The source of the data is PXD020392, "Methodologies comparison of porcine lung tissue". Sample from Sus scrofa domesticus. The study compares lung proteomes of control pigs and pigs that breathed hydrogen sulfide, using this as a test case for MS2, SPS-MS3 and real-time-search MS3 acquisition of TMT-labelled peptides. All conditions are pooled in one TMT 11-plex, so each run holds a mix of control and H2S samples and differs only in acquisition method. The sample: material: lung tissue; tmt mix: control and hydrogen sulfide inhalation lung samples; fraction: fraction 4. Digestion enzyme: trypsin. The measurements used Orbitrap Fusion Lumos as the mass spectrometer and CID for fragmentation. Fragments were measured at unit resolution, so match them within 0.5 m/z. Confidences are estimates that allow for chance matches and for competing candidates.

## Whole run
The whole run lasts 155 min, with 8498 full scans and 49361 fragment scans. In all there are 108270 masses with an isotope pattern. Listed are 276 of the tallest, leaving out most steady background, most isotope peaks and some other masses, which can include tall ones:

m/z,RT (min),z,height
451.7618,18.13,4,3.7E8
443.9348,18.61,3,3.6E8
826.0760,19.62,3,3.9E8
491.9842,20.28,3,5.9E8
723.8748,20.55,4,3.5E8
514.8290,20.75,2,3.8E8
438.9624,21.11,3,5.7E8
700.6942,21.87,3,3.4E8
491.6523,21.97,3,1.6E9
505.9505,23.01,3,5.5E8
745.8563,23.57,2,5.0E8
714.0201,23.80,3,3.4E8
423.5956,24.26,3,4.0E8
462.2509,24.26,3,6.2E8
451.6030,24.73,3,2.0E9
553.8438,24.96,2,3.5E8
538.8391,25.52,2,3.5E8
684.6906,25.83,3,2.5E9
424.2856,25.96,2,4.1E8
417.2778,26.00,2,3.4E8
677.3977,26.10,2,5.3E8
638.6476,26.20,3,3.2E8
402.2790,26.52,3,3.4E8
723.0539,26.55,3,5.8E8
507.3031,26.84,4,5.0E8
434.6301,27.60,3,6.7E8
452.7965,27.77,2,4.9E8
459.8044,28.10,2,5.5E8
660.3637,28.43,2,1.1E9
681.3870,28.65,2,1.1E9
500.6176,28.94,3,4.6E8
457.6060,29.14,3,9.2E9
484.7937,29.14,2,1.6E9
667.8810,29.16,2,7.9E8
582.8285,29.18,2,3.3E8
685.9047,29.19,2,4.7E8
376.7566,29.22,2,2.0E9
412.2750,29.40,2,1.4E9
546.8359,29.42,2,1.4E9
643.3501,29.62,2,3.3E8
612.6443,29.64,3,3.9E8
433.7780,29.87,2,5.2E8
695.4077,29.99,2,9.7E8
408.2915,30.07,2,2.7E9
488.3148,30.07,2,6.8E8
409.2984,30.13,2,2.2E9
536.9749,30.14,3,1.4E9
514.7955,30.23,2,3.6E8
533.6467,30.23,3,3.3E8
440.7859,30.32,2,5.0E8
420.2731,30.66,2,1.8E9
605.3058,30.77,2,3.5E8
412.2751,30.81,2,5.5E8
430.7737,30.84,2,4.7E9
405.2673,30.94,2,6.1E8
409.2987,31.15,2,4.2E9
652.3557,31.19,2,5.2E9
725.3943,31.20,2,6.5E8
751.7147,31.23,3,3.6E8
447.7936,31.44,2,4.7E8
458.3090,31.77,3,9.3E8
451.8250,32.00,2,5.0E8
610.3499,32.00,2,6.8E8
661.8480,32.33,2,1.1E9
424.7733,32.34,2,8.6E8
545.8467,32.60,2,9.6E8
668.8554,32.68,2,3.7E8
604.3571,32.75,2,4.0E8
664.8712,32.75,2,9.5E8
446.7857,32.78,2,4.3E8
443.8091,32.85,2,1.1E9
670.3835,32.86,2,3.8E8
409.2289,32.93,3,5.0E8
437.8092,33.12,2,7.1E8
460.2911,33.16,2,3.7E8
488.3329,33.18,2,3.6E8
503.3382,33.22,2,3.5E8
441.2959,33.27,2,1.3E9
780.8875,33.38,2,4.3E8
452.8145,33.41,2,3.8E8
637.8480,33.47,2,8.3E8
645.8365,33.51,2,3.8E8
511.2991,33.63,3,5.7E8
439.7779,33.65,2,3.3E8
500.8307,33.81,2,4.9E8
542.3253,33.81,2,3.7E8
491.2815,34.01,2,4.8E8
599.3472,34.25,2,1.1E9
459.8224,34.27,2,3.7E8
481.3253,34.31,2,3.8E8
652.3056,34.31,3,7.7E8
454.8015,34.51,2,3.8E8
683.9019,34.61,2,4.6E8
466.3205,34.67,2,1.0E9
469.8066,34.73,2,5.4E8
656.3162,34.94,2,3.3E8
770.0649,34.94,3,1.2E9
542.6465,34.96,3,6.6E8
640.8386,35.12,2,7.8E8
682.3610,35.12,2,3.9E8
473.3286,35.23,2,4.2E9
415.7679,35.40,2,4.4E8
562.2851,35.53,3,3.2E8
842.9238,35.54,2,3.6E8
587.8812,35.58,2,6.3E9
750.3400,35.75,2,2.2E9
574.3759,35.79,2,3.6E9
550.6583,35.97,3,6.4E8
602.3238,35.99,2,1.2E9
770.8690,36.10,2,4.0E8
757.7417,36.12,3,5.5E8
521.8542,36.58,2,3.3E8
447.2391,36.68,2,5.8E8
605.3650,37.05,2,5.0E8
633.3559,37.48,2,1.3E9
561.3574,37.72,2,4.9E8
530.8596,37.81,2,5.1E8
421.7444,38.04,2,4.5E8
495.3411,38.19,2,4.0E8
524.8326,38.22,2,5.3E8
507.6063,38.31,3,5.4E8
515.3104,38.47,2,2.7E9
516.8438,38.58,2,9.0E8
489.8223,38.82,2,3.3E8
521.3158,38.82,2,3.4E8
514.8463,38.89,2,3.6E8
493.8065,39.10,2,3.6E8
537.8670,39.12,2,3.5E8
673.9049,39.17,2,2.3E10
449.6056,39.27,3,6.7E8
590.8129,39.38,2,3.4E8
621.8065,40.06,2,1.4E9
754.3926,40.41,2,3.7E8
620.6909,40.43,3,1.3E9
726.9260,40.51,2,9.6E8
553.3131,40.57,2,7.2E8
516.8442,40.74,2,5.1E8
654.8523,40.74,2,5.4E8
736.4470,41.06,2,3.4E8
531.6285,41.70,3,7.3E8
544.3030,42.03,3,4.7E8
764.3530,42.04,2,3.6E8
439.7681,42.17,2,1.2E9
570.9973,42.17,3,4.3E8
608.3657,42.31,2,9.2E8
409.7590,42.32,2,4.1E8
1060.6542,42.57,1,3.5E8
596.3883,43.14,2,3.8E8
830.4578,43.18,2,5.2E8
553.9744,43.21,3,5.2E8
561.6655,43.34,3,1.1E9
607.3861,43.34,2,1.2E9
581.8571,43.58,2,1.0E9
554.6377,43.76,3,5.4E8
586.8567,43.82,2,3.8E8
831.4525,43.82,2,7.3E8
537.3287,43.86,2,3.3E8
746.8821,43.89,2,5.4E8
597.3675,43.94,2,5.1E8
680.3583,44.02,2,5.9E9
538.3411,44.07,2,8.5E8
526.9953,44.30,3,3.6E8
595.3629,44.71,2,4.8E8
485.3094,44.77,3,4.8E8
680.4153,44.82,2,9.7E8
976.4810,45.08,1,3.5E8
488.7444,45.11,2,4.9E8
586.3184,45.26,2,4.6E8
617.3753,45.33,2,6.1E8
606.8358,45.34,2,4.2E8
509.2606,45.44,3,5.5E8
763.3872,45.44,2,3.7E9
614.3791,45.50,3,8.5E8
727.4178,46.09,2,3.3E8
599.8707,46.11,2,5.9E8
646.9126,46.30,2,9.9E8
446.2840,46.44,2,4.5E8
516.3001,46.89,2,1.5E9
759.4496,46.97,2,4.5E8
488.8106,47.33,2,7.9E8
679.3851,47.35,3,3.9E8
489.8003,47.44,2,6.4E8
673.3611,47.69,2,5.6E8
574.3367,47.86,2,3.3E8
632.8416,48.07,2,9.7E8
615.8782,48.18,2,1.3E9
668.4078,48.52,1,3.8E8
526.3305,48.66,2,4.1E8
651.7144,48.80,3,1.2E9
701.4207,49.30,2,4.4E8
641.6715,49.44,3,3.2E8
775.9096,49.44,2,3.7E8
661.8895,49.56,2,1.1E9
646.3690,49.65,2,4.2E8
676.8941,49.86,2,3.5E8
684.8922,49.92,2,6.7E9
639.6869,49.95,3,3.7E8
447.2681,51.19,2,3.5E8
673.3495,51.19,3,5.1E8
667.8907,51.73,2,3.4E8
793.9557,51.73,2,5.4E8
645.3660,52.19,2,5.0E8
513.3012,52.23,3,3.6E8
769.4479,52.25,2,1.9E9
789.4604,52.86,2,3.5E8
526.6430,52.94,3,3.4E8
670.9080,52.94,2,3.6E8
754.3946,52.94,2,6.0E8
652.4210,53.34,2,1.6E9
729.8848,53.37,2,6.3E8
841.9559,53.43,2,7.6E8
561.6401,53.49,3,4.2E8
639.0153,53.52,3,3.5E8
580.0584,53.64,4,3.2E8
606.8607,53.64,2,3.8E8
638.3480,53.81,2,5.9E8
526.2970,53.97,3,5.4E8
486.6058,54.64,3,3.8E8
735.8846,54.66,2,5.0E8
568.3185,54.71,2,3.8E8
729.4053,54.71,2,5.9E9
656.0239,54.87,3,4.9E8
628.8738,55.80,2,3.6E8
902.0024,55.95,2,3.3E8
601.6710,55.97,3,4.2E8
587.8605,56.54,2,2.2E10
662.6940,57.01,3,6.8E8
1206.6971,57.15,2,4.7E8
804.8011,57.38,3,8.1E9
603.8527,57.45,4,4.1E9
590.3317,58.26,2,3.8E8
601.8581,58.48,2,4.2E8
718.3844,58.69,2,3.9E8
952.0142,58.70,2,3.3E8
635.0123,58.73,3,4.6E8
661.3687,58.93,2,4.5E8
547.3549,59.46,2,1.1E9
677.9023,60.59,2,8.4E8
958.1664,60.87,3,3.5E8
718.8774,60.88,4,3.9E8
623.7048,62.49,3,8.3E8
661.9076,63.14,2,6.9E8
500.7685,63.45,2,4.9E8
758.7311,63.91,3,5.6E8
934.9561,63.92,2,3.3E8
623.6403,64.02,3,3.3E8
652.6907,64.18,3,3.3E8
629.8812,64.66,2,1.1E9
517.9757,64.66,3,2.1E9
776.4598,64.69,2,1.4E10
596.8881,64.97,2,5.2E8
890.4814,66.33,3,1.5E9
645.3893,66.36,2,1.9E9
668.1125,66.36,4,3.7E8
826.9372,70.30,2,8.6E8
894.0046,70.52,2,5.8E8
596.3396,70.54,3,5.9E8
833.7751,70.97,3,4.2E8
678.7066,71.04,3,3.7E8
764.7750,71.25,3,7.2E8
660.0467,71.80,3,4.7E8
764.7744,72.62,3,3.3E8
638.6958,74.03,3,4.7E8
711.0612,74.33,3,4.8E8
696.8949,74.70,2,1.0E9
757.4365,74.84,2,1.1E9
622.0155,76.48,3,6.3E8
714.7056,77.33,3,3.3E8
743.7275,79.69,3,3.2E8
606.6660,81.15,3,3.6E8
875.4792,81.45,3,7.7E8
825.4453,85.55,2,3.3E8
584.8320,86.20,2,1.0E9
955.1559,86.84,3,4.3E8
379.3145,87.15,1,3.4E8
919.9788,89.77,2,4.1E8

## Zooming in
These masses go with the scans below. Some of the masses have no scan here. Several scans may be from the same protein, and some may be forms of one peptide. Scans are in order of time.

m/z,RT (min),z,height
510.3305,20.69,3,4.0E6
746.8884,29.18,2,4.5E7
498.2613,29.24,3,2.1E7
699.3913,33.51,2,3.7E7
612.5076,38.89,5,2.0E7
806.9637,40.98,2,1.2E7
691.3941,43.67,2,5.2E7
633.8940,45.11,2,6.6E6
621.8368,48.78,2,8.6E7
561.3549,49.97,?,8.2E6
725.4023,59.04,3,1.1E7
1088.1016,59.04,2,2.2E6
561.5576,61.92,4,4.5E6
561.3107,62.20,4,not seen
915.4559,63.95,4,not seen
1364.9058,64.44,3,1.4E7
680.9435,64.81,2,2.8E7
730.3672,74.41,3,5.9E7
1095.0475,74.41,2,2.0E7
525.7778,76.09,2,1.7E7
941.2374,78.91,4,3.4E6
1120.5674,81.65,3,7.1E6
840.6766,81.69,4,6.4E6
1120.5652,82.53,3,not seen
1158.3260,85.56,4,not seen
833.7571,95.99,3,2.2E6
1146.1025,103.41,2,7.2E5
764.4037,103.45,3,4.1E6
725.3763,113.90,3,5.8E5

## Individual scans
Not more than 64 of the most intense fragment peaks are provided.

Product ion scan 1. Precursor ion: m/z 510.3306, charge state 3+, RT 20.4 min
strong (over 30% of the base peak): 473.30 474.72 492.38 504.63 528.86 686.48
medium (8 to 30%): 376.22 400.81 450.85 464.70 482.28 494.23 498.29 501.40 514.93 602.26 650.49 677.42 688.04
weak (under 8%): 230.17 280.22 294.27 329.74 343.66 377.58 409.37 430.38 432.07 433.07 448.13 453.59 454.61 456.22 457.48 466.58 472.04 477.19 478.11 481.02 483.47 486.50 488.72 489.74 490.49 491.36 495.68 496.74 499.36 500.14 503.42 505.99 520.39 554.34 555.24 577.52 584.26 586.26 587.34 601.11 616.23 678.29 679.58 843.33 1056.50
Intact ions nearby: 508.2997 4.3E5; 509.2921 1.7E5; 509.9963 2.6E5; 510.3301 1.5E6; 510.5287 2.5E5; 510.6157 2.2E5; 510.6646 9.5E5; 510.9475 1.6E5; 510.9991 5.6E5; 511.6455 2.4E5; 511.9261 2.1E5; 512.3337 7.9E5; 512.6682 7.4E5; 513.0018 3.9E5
Peaks accounted for:
y1 376.22
y2 473.30
y5 843.33
b2 686.48
b3++ 400.81
b4++ 464.70
b5 1056.50
b5++ 528.86
b6++ 577.52
precursor-H2O+++ 504.63
Proposed peptides: {"(tmt)-K(tmt)VNQQPK(tmt)": "very strong, 99%"}
From: Ubiquitin carboxyl-terminal hydrolase (USP14, A0A8D0IZY6)

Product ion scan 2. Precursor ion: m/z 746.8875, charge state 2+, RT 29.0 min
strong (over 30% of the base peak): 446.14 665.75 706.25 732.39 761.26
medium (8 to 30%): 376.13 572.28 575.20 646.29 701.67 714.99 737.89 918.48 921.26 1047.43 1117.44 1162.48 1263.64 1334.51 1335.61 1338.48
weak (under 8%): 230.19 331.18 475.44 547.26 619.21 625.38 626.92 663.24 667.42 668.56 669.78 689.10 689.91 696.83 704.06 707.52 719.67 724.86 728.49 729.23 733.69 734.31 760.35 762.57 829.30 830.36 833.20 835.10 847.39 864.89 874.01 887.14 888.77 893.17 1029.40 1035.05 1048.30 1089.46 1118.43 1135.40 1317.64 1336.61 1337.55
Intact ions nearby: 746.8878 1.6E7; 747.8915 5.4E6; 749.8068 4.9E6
Peaks accounted for:
y1 376.13
y3 572.28
y4 732.39
y5 847.39
y6 918.48
y7 1047.43
y8 1162.48
b1 331.18
b2 446.14
b3 575.20
b4 646.29
b5 761.26
b6 921.26
b8 1117.44
y5-H2O 829.30
y5-NH3 830.36
y7-H2O 1029.40
a3 547.26
a8 1089.46
precursor-H2O++ 737.89
y7 isotope 1048.30
b8 isotope 1118.43
Proposed peptides: {"(tmt)-TDEADC(cam)PVK(tmt)": "very strong, 99%"}
From: Basement membrane-specific heparan sulfate proteoglycan core protein (A0A481BCW8)

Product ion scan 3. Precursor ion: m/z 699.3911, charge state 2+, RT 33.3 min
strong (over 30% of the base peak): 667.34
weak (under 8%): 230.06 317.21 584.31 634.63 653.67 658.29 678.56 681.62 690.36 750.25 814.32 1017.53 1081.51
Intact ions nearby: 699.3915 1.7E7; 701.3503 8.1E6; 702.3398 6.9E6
Peaks accounted for:
y8 814.32
y11 1081.51
b1 317.21
b4 584.31
precursor-H2O++ 690.36
Proposed peptides: {"(tmt)-SPAVPGGAM(ox)PIR": "strong, 90%"}
From: Basement membrane-specific heparan sulfate proteoglycan core protein (A0A481BCW8)

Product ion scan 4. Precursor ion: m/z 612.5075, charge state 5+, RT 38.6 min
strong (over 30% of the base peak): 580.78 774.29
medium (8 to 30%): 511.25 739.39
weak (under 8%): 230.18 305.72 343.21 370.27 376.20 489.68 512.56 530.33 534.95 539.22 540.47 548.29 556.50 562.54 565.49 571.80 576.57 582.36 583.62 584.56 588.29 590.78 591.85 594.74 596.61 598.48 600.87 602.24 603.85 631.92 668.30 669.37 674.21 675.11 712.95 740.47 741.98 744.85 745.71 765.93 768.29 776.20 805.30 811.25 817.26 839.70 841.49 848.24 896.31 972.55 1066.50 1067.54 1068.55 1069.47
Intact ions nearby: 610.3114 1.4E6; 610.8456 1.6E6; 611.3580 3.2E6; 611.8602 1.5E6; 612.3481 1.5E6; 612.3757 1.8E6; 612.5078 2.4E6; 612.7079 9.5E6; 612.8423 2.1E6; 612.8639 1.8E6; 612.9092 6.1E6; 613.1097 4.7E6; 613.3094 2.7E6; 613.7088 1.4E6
Peaks accounted for:
b1 343.21
b3 511.25
b5 739.39
a4 582.36
y21+++ or b19+++ 774.29
b5 isotope 740.47
Proposed peptides: {"(tmt)-LPAVEPSDQAQYLC(cam)HAHSSAGQHVAR": "strong, 90%"}
From: Basement membrane-specific heparan sulfate proteoglycan core protein (A0A481BCW8)

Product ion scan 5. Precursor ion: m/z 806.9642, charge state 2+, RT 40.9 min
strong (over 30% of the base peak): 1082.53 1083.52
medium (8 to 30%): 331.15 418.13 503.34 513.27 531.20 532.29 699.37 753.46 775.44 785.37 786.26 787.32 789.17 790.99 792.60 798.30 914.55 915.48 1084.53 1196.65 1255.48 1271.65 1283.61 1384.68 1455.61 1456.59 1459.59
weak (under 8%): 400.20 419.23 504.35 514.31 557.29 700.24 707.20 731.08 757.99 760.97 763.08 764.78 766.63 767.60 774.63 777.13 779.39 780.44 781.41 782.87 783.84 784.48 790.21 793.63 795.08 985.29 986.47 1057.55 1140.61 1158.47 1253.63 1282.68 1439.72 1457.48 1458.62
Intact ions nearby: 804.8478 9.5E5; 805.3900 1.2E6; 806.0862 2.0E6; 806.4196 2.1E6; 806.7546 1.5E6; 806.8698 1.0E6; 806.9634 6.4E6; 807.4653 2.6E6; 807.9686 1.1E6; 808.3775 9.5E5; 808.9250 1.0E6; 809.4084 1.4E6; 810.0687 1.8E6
Peaks accounted for:
y5 557.29
y11 1082.53
y13 1282.68
b1 331.15
b2 418.13
b3 531.20
b2-H2O 400.20
b3-H2O 513.27
b10-NH3 1140.61
b11-NH3 1253.63
a3 503.34
b5 or y7 699.37
y9 or b7 914.55
b2 isotope 419.23
Proposed peptides: {"(tmt)-TSLPAQSAATLPAR": "very strong, 99%"}
From: Spectrin beta chain (A0A480YNX2)

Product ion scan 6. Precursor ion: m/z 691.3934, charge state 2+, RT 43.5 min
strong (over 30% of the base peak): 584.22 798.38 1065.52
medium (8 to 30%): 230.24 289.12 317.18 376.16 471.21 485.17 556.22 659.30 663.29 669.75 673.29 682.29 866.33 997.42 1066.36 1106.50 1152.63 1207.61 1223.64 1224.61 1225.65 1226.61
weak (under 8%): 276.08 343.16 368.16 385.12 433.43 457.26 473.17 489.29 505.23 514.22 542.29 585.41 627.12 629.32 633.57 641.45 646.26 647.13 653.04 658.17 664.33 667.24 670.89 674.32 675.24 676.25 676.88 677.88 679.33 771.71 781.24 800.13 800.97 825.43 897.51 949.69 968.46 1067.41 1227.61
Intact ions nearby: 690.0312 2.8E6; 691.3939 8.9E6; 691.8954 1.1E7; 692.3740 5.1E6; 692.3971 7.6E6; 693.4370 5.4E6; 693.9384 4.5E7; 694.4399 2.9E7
Against scan 3, the neutral mass is about 16.00 Da lighter. Recurring here: scan 3's b1 and b4. Moved by the same mass: that scan's y8 to 798.38, y11 to 1065.52.
Peaks accounted for:
y3 385.12
y8 798.38
y9 897.51
y10 968.46
y11 1065.52
b1 317.18
b3 485.17
b4 584.22
b8 866.33
b9 997.42
b11 1207.61
y3-NH3 368.16
y8-NH3 781.24
b5-H2O 663.29
a1 289.12
a3 457.26
a4 556.22
precursor-H2O++ 682.29
b4 isotope 585.41
y11 isotope 1066.36
Proposed peptides: {"(tmt)-SPAVPGGAMPIR": "very strong, 99%"}
From: Basement membrane-specific heparan sulfate proteoglycan core protein (A0A481BCW8)

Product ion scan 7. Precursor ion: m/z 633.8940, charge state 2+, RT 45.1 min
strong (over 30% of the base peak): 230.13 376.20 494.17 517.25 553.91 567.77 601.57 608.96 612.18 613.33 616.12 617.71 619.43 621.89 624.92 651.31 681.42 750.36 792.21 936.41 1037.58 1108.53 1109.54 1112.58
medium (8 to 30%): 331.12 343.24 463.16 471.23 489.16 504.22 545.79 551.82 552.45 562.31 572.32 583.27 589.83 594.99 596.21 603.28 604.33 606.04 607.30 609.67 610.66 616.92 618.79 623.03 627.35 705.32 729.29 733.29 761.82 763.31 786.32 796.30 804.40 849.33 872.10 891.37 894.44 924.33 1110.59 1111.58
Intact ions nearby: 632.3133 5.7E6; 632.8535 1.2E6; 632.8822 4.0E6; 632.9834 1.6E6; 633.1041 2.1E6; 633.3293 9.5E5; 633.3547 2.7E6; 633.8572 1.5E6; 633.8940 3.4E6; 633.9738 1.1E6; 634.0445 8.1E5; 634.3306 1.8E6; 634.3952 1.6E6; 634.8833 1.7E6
Peaks accounted for:
y1 376.20
y2 504.22
y3 651.31
y4 750.36
y5 849.33
y6 936.41
b1 331.12
b3 517.25
b5 763.31
b6 891.37
a3 489.16
precursor-H2O++ 624.92
Proposed peptides: {"(tmt)-TSVVFQK(tmt)": "very strong, 99%"}
From: DNA-directed RNA polymerase I subunit RPA12 (POLR1H, A0A8D0RPS0)

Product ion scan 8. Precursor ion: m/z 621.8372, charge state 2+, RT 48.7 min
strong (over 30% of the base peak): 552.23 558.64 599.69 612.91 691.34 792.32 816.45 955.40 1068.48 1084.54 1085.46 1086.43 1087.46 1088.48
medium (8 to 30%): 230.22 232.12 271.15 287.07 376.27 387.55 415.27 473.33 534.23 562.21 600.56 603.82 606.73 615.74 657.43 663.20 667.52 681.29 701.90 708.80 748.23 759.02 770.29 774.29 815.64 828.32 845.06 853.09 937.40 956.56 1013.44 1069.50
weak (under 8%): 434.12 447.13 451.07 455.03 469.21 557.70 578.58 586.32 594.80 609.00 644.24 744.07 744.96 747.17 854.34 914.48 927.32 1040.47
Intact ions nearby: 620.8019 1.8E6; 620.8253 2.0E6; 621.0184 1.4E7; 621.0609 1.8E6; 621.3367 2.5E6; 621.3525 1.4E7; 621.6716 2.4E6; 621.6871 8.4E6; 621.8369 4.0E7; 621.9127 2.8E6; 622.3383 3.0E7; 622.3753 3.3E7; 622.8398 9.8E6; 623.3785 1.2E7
Peaks accounted for:
y3 451.07
y4 552.23
y5 681.29
y6 828.32
b1 287.07
b2 415.27
b3 562.21
b4 691.34
b5 792.32
b6 955.40
b7 1068.48
y2-NH3 271.15
y3-NH3 434.12
b5-H2O 774.29
b6-H2O 937.40
a3 534.23
a6 927.32
a7 1040.47
precursor-H2O++ 612.91
b7 isotope 1069.50
Proposed peptides: {"(tmt)-GQFETYLR": "very strong, 99%"}
From: Acid ceramidase (FRG1, A0A8D0NXU0)

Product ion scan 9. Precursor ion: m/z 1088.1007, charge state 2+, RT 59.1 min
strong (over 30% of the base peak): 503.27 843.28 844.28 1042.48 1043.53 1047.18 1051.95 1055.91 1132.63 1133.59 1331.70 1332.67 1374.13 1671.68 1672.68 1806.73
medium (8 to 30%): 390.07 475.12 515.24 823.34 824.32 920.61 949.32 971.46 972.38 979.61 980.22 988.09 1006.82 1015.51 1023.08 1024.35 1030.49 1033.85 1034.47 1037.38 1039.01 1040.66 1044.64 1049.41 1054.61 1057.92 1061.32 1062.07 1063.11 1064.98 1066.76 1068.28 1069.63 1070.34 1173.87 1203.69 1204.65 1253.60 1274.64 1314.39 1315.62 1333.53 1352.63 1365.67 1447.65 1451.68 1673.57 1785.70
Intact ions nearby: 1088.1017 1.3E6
Peaks accounted for:
y7 823.34
y10 1132.63
y11 1203.69
y12 1332.67
y13 1447.65
y15 1672.68
y16 1785.70
b1 390.07
b2 503.27
b5 843.28
b9 1253.60
b10 1352.63
b11 1451.68
b14 1806.73
a2 475.12
a7 1015.51
y12 isotope 1333.53
y15 isotope 1673.57
Proposed peptides: {"(tmt)-C(cam)LPQDQ(deam)APLVVQVQPPR": "weak, 55%", "(tmt)-C(cam)LPQ(deam)DQAPLVVQVQPPR": "very weak, 10%", "something else": "very weak, 35%"}
From: a variant or close relative of Basement membrane-specific heparan sulfate proteoglycan core protein (A0A481BCW8), if the peptide is right

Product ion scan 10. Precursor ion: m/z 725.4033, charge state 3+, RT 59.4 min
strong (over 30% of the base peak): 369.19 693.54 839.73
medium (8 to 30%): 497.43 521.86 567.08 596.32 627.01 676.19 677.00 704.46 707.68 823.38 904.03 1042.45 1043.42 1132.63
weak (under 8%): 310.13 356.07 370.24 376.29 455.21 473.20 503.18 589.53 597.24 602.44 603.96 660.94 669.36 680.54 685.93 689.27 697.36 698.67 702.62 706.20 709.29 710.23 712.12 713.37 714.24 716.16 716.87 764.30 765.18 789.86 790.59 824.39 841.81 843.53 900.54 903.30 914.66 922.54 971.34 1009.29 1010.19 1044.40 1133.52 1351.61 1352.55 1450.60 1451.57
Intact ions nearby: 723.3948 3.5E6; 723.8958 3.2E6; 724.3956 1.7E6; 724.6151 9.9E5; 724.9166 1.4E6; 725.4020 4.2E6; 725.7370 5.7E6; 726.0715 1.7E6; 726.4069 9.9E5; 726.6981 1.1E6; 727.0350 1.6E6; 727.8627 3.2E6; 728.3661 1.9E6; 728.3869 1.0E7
Peaks accounted for:
y3 369.19
y4 497.43
y5 596.32
y7 823.38
y8 922.54
y10 1132.63
y10++ 567.08
y11++ 602.44
b2 503.18
b6 971.34
b7 1042.45
b7++ 521.86
b9++ 627.01
b10 1351.61
b10++ 676.19
b11 1450.60
b12++ 789.86
b13++ 839.73
b11-H2O++ 716.87
y3 isotope 370.24
y5 isotope 597.24
y7 isotope 824.39
b7 isotope 1043.42
y10 isotope 1133.52
b10 isotope 1352.55
b11 isotope 1451.57
Proposed peptides: {"(tmt)-C(cam)LPQDQAPLVVQVQPPR": "very strong, 99%"}
From: a variant or close relative of Basement membrane-specific heparan sulfate proteoglycan core protein (A0A481BCW8)

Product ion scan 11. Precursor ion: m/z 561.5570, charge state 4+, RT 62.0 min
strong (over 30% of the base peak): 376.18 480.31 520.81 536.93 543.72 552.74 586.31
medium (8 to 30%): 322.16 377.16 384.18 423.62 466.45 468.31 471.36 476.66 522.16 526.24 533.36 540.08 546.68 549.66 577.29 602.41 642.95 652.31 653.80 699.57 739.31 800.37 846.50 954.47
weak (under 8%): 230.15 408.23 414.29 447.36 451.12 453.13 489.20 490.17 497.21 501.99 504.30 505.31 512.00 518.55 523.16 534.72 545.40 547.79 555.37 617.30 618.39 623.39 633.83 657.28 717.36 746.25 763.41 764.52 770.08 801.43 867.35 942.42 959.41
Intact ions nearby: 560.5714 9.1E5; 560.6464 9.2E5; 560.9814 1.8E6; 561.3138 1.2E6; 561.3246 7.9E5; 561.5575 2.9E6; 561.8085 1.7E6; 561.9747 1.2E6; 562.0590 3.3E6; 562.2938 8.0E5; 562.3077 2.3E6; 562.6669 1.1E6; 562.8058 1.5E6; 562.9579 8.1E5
Peaks accounted for:
y1 376.18
y7++ 520.81
y8++ 586.31
y9++ 642.95
y10++ 699.57
b4 618.39
b5 717.36
b6 846.50
b7 959.41
b7++ 480.31
b8++ 536.93
b9++ 602.41
y2-H2O 471.36
y1 isotope 377.16
Proposed peptides: {"(tmt)-DVSSVELLMNN(deam)HQGIK(tmt)": "weak, 45%", "(tmt)-DVSSVELLMN(deam)NHQGIK(tmt)": "weak, 40%", "(tmt)-DVSSVELLMNNHQ(deam)GIK(tmt)": "very weak, 10%"}
The fragments leave the site open.
From: Spectrin beta chain (A0A480YNX2)

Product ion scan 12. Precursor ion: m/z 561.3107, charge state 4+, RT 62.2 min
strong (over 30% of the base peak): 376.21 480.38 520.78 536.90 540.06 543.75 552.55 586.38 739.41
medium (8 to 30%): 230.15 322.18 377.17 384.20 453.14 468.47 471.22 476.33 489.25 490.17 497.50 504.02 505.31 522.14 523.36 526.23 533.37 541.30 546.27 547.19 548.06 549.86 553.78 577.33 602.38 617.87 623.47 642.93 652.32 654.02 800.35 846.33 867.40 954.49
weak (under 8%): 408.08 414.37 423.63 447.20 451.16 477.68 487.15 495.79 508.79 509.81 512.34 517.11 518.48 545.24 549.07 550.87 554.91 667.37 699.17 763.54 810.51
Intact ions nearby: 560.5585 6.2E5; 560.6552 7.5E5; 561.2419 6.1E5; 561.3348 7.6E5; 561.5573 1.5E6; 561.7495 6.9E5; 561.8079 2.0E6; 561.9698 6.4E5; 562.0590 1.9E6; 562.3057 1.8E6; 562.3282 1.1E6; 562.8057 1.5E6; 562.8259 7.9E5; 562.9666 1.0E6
Peaks accounted for:
y1 376.21
y2 489.25
y3 546.27
y7++ 520.78
y11++ 763.54
b6 846.33
b7++ 480.38
b8++ 536.90
b9++ 602.38
y1 isotope 377.17
Proposed peptides: {"(tmt)-DVSSVELLMNNHQGIK(tmt)": "strong, 90%"}
From: Spectrin beta chain (A0A480YNX2)

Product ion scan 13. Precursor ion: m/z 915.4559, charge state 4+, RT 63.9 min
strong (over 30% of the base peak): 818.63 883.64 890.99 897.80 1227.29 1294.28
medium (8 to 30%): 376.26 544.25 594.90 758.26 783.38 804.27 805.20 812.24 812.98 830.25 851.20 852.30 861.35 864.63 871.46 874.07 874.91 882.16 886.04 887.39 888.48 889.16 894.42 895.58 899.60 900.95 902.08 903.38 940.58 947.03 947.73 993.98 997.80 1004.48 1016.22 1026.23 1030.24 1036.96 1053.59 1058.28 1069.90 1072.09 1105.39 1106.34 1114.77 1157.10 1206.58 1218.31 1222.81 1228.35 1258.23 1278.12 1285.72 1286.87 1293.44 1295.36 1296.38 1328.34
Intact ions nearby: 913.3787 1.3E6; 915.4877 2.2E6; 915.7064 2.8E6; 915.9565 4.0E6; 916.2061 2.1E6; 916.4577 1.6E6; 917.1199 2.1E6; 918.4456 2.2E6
Peaks accounted for:
y18++ 997.80
y19++ 1026.23
y20++ 1069.90
y23++ 1227.29
y23+++ 818.63
y24++ 1278.12
y25++ 1328.34
y25+++ 886.04
b5 804.27
b7 1004.48
b8 1105.39
b9 1206.58
b6-H2O 887.39
b10-H2O 1285.72
y17++ or b17-H2O++ 947.03
b6-H2O isotope 888.48
b10-H2O isotope 1286.87
Proposed peptides: {"(tmt)-C(cam)EEGVTVTTPSMSGTGSYLALPALTNTHHELR": "strong, 90%"}
From: Basement membrane-specific heparan sulfate proteoglycan core protein (A0A481BCW8)

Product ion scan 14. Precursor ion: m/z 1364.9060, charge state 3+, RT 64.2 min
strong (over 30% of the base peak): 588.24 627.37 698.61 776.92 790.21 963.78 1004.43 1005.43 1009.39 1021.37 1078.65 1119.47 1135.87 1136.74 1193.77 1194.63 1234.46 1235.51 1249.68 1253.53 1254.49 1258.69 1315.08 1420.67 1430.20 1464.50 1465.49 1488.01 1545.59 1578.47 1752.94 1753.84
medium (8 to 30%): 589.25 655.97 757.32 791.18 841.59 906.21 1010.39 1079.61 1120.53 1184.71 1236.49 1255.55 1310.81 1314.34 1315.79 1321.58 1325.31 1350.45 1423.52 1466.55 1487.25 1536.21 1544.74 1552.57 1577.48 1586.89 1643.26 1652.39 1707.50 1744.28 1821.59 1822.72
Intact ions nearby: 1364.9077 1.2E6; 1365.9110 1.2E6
Peaks accounted for:
y4 588.24
y6 790.21
y8 1004.43
y9 1119.47
y10 1234.46
y12 1464.50
y15 1821.59
b5 757.32
b7 1009.39
b9 1253.53
b9++ 627.37
b10++ 655.97
b11 1423.52
b12 1552.57
b12++ 776.92
b13++ 841.59
b16++ 1021.37
b17++ 1078.65
b18++ 1135.87
b19++ 1193.77
b21++ 1314.34
b24++ 1487.25
b25++ 1544.74
b29++ 1752.94
b9-H2O 1235.51
y6 isotope 791.18
y8 isotope 1005.43
b7 isotope 1010.39
b9 isotope 1254.49
y12 isotope 1465.49
y15 isotope 1822.72
Proposed peptides: {"(tmt)-TVAQQHDEDGIEEEDDDDDEIDDDDTISDWNLR at M+1": "moderate, 65%", "(tmt)-TVAQQHDEDGIEEEDDDDDEIDDDDTISDWN(deam)LR": "very weak, 10%", "something else": "very weak, 25%"}
The 1 Da shift has two readings: isotope or deamidation.
From: Transportin-1 (TNPO1, A0A4X1UAB7), if the peptide is right

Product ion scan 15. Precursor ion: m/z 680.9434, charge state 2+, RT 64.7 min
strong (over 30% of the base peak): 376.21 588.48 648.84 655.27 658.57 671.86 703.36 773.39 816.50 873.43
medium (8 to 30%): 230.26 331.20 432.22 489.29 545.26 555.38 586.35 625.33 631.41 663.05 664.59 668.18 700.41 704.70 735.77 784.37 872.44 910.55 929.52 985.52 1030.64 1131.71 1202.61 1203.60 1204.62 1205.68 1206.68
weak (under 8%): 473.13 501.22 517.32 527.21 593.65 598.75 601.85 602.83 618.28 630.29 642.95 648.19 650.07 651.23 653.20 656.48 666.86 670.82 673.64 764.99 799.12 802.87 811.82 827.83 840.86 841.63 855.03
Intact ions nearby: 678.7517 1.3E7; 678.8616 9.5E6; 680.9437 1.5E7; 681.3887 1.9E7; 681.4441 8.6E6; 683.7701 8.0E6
Peaks accounted for:
y1 376.21
y2 489.29
y3 588.48
y4 703.36
y5 816.50
y6 929.52
y7 1030.64
b1 331.20
b2 432.22
b3 545.26
b5 773.39
b6 872.44
b7 985.52
b3-H2O 527.21
a3 517.32
a4 630.29
precursor-H2O++ 671.86
Proposed peptides: {"(tmt)-TTLIDVIK(tmt)": "very strong, 99%"}
From: Acid ceramidase (FRG1, A0A8D0NXU0)

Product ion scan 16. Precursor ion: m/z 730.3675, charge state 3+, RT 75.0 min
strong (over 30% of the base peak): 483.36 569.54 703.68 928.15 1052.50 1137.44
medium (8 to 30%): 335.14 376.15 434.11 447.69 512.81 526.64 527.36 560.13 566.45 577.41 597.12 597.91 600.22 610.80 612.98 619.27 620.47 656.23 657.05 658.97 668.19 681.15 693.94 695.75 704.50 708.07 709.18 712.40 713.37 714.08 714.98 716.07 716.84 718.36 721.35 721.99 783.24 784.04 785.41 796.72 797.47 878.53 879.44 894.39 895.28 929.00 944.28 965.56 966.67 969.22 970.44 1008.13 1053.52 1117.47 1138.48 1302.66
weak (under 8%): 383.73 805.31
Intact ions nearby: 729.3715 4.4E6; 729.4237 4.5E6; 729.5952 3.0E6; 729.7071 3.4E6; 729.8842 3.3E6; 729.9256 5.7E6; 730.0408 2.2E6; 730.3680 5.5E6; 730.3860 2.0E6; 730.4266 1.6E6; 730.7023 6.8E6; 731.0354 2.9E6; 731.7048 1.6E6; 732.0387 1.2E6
Peaks accounted for:
y2 335.14
y3 434.11
y4 597.12
y6 783.24
y8 969.22
y10 1137.44
y10++ 569.54
y11++ 612.98
y13++ 712.40
b3 619.27
b4++ 383.73
b5 894.39
b6 965.56
b6++ 483.36
b7 1052.50
b9++ 610.80
b10++ 668.19
b11++ 703.68
b14++ 878.53
b15++ 928.15
b16++ 1008.13
y5-NH3 709.18
b6 isotope 966.67
b7 isotope 1053.52
y10 isotope 1138.48
Proposed peptides: {"(tmt)-LYIFQASPADAGEYVC(cam)R": "very strong, 99%"}
From: Basement membrane-specific heparan sulfate proteoglycan core protein (A0A481BCW8)

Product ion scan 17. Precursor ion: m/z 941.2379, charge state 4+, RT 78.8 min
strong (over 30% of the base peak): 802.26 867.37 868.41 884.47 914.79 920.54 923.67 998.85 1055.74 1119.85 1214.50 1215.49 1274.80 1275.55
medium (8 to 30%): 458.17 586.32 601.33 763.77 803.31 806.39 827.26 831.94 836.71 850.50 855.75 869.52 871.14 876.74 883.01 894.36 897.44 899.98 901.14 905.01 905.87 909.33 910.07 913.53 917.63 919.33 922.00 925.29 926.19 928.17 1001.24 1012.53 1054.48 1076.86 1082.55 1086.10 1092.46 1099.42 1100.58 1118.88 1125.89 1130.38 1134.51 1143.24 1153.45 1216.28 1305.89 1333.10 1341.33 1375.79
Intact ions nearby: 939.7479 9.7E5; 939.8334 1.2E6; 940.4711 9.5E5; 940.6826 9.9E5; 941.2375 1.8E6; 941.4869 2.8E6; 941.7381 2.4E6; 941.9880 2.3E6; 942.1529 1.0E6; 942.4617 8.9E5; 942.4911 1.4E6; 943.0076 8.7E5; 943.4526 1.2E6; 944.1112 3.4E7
Peaks accounted for:
y4 458.17
y5 586.32
y8 867.37
y10 1082.55
y11 1153.45
y17++ 919.33
y19++ 998.85
y24++ 1274.80
y26++ 1375.79
b7 802.26
b9 1012.53
b10 1099.42
b11 1214.50
b20++ 1076.86
b7 isotope 803.31
b11 isotope 1215.49
Proposed peptides: {"(tmt)-TAGAQGSPLSDPDVQITGNNIMLVASQPALQGPER": "strong, 90%"}
From: Basement membrane-specific heparan sulfate proteoglycan core protein (A0A481BCW8)

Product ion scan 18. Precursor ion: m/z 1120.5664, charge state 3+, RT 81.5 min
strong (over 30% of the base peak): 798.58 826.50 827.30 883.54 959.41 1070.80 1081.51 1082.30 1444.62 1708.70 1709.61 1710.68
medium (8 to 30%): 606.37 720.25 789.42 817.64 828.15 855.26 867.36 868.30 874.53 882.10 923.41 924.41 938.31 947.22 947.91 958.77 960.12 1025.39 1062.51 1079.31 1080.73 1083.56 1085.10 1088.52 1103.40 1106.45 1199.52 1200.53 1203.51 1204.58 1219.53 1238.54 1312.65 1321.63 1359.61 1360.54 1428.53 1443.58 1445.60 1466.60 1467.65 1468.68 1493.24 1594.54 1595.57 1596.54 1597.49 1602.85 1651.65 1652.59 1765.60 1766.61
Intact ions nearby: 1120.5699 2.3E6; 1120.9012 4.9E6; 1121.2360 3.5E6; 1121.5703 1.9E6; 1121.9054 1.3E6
Peaks accounted for:
y3 606.37
y4 720.25
y5 867.36
y6 938.31
y7 1025.39
y9 1199.52
y10 1312.65
y13 1594.54
y14 1651.65
y14++ 826.50
y16++ 947.91
y21++ 1219.53
b6 923.41
b9 1238.54
b11 1466.60
b12 1595.57
b13 1708.70
b13++ 855.26
b14 1765.60
b14++ 883.54
b18++ 1081.51
b25++ 1428.53
b8-NH3 1106.45
y5 isotope 868.30
y9 isotope 1200.53
b12 isotope 1596.54
y14 isotope 1652.59
Proposed peptides: {"(tmt)-ISENSYSLDDLEIGPGQLSSSAFNTEK(tmt)": "very strong, 99%"}
From: LIM domain and actin-binding protein 1 (LIMA1, B0KYV5)

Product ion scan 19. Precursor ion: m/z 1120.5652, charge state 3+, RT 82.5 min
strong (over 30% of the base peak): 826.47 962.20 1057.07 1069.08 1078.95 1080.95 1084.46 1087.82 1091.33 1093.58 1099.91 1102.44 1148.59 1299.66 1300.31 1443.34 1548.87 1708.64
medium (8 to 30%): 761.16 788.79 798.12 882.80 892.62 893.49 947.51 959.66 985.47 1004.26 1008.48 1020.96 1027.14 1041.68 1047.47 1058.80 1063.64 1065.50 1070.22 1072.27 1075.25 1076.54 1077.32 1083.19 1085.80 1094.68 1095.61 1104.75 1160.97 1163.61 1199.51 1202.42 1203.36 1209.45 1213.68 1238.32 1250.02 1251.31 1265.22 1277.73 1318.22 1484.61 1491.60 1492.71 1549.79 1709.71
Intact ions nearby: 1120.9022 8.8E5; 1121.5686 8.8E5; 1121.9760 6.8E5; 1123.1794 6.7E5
Same precursor as scan 18. Recurring here: that scan's y9, y14++ and y16++.
Peaks accounted for:
y9 1199.51
y13++ 798.12
y14++ 826.47
y16++ 947.51
y17++ 1004.26
b18++ 1080.95
b26++ 1492.71
y7-NH3 1008.48
b18-H2O++ 1072.27
Proposed peptides: {"(tmt)-ISENSYSLDDLEIGPGQLSSSAFNTEK(tmt)": "strong, 90%"}
From: LIM domain and actin-binding protein 1 (LIMA1, B0KYV5)

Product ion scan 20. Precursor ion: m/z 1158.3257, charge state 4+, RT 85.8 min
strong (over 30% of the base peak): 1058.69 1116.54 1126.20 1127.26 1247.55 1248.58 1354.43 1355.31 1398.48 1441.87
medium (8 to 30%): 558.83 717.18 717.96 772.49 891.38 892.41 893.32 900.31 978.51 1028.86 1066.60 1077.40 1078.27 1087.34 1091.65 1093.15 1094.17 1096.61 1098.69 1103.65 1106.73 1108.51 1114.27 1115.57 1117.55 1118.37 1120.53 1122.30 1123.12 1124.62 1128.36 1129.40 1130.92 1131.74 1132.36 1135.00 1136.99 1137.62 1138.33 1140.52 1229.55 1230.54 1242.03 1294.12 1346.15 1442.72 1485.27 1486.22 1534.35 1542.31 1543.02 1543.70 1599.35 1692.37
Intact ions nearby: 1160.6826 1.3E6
Peaks accounted for:
y8 891.38
y19++ 1077.40
y20++ 1126.20
y24++ 1354.43
y28++ 1542.31
b5 772.49
b6 900.31
b9 1247.55
b8-H2O 1116.54
b9-H2O 1229.55
y28+++ or y18++ 1028.86
b8-H2O isotope 1117.55
Proposed peptides: {"(tmt)-VQADEQFSIWLDSSSPEQTVPHLWSEENPATPIGQAIHR at M+1": "moderate, 65%", "(tmt)-VQADEQFSIWLDSSSPEQTVPHLWSEEN(deam)PATPIGQAIHR": "very weak, 10%", "(tmt)-VQADEQFSIWLDSSSPEQTVPHLWSEENPATPIGQ(deam)AIHR": "very weak, 5%", "something else": "very weak, 20%"}
From: Cytoplasmic dynein 1 heavy chain 1 (A0A480ITF4), if the peptide is right

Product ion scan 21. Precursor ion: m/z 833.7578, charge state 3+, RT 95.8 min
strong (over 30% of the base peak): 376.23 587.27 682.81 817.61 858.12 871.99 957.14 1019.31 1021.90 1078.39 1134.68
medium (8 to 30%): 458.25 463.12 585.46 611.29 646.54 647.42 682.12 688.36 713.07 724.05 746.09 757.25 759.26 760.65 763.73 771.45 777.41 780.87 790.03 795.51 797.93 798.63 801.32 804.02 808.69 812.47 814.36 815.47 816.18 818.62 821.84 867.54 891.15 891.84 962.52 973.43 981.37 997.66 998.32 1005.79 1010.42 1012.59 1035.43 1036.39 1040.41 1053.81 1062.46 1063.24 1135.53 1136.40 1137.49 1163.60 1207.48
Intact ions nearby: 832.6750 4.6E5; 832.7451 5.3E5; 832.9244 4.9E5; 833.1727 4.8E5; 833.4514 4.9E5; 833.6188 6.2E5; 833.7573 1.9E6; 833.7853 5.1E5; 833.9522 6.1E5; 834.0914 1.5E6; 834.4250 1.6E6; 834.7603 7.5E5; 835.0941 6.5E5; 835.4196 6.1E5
Peaks accounted for:
y5 587.27
y7 757.25
y9 973.43
y11 1207.48
y14++ 814.36
b4 688.36
b7 1035.43
b10++ 682.81
b11++ 763.73
b13++ 871.99
b18++ 1134.68
y4 or b2 458.25
y15++ or y8 858.12
y17++ or b15++ 957.14
y18++ or b16++ 1021.90
y19++ or b17++ 1078.39
Proposed peptides: {"(tmt)-DLETPSYWAAYDTGLELLGR": "very strong, 99%"}
From: procollagen-proline 3-dioxygenase (A0A8D2A9L6)

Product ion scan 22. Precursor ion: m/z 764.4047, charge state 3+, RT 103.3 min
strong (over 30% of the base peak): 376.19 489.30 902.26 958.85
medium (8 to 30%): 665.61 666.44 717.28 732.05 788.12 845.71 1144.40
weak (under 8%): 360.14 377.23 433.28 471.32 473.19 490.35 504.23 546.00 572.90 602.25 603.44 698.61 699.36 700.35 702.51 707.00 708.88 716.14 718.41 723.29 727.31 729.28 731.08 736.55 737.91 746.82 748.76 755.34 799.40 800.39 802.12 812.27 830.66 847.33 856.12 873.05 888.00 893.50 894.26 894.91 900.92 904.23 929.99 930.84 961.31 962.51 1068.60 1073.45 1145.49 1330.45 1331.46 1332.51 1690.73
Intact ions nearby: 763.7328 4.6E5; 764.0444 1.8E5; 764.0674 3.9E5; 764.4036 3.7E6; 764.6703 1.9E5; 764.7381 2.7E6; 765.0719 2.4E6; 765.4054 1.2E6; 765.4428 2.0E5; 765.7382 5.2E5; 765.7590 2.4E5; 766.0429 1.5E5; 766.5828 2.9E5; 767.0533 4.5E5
Peaks accounted for:
y1 376.19
y2 489.30
y3 602.25
y4 717.28
b8 1073.45
b9 1144.40
b9++ 572.90
b10 1330.45
b10++ 665.61
b12++ 788.12
b13++ 845.71
b14++ 902.26
b15++ 958.85
y2-H2O 471.32
y4-H2O 699.36
y1 isotope 377.23
y2 isotope 490.35
y4-H2O isotope 700.35
y4 isotope 718.41
b9 isotope 1145.49
b10 isotope 1331.46
Proposed peptides: {"(tmt)-QADADDIDAWMLDILK(tmt)": "very strong, 99%"}
From: Spectrin beta chain (A0A480YNX2)

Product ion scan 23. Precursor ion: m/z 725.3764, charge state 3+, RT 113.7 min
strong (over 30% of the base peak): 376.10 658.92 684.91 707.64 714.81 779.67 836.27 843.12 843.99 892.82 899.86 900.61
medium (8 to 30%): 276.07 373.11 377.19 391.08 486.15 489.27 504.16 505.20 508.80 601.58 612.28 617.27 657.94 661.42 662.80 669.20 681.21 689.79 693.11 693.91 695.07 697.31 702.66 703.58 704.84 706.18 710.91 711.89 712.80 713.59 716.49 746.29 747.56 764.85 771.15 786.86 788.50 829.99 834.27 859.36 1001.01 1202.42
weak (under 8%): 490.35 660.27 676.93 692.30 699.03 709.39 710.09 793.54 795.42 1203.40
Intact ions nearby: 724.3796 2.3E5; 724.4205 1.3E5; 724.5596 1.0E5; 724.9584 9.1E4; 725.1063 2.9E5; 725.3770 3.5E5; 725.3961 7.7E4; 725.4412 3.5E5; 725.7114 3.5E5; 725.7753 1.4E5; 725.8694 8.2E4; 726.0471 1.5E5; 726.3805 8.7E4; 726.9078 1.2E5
Peaks accounted for:
y2 276.07
y3 391.08
y4 504.16
y5 617.27
y6 746.29
y7 859.36
b9 1202.42
b9++ 601.58
b11++ 714.81
b12++ 779.67
b13++ 836.27
b14++ 892.82
y3-H2O 373.11
y4-H2O 486.15
b4-H2O 612.28
b9 isotope 1203.40
Proposed peptides: {"(tmt)-DGLN(deam)EAWADLLELIDTR": "moderate, 80%", "something else": "very weak, 20%"}
From: Spectrin beta chain (A0A480YNX2), if the peptide is right

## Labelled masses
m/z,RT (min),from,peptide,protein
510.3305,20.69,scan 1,(tmt)-K(tmt)VNQQPK(tmt),USP14
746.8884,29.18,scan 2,(tmt)-TDEADC(cam)PVK(tmt),Basement membrane-specific heparan sulfate proteoglycan core protein (A0A481BCW8)
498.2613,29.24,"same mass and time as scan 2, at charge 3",(tmt)-TDEADC(cam)PVK(tmt),Basement membrane-specific heparan sulfate proteoglycan core protein (A0A481BCW8)
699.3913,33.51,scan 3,(tmt)-SPAVPGGAM(ox)PIR,Basement membrane-specific heparan sulfate proteoglycan core protein (A0A481BCW8)
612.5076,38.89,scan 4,(tmt)-LPAVEPSDQAQYLC(cam)HAHSSAGQHVAR,Basement membrane-specific heparan sulfate proteoglycan core protein (A0A481BCW8)
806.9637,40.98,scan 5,(tmt)-TSLPAQSAATLPAR,Spectrin beta chain (A0A480YNX2)
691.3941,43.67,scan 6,(tmt)-SPAVPGGAMPIR,Basement membrane-specific heparan sulfate proteoglycan core protein (A0A481BCW8)
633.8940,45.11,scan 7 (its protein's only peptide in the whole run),(tmt)-TSVVFQK(tmt),POLR1H (rests on one peptide)
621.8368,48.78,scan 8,(tmt)-GQFETYLR,FRG1
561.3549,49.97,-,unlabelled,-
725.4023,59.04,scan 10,(tmt)-C(cam)LPQDQAPLVVQVQPPR,a variant or close relative of Basement membrane-specific heparan sulfate proteoglycan core protein (A0A481BCW8)
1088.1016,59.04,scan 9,(tmt)-C(cam)LPQDQ(deam)APLVVQVQPPR (uncertain),"a variant or close relative of Basement membrane-specific heparan sulfate proteoglycan core protein (A0A481BCW8), if the peptide is right"
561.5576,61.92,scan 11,(tmt)-DVSSVELLMNN(deam)HQGIK(tmt) (site uncertain),Spectrin beta chain (A0A480YNX2)
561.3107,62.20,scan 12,(tmt)-DVSSVELLMNNHQGIK(tmt),Spectrin beta chain (A0A480YNX2)
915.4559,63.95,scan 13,(tmt)-C(cam)EEGVTVTTPSMSGTGSYLALPALTNTHHELR,Basement membrane-specific heparan sulfate proteoglycan core protein (A0A481BCW8)
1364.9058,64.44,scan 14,(tmt)-TVAQQHDEDGIEEEDDDDDEIDDDDTISDWNLR at M+1 (uncertain),"TNPO1, if the peptide is right"
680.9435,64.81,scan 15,(tmt)-TTLIDVIK(tmt),FRG1
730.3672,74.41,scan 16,(tmt)-LYIFQASPADAGEYVC(cam)R,Basement membrane-specific heparan sulfate proteoglycan core protein (A0A481BCW8)
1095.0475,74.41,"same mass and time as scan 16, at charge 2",(tmt)-LYIFQASPADAGEYVC(cam)R,Basement membrane-specific heparan sulfate proteoglycan core protein (A0A481BCW8)
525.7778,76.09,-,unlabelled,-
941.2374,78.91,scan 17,(tmt)-TAGAQGSPLSDPDVQITGNNIMLVASQPALQGPER,Basement membrane-specific heparan sulfate proteoglycan core protein (A0A481BCW8)
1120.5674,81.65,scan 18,(tmt)-ISENSYSLDDLEIGPGQLSSSAFNTEK(tmt),LIMA1
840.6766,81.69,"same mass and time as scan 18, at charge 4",(tmt)-ISENSYSLDDLEIGPGQLSSSAFNTEK(tmt),LIMA1
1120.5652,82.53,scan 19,(tmt)-ISENSYSLDDLEIGPGQLSSSAFNTEK(tmt),LIMA1
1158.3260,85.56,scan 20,(tmt)-VQADEQFSIWLDSSSPEQTVPHLWSEENPATPIGQAIHR at M+1 (uncertain),"Cytoplasmic dynein 1 heavy chain 1 (A0A480ITF4), if the peptide is right"
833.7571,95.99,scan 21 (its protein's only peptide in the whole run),(tmt)-DLETPSYWAAYDTGLELLGR,procollagen-proline 3-dioxygenase (A0A8D2A9L6) (rests on one peptide)
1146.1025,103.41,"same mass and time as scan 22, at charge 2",(tmt)-QADADDIDAWMLDILK(tmt),Spectrin beta chain (A0A480YNX2)
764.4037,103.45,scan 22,(tmt)-QADADDIDAWMLDILK(tmt),Spectrin beta chain (A0A480YNX2)
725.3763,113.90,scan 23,(tmt)-DGLN(deam)EAWADLLELIDTR (uncertain),"Spectrin beta chain (A0A480YNX2), if the peptide is right"

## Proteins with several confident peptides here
- Scans 2, 3, 4, 6, 10, 13, 16 and 17: 7 peptides of Basement membrane-specific heparan sulfate proteoglycan core protein (A0A481BCW8) or of its close relatives. Scan 9 may belong here too.
- Scans 5, 11, 12 and 22: 3 peptides of Spectrin beta chain (A0A480YNX2). These scans cover residues 759-774, 1951-1966 and 2187-2200 of its 2373 residues. Scan 23 may belong here too.
- Scans 8 and 15: 2 peptides of Acid ceramidase (FRG1, A0A8D0NXU0). These scans cover residues 499-514 of its 523 residues.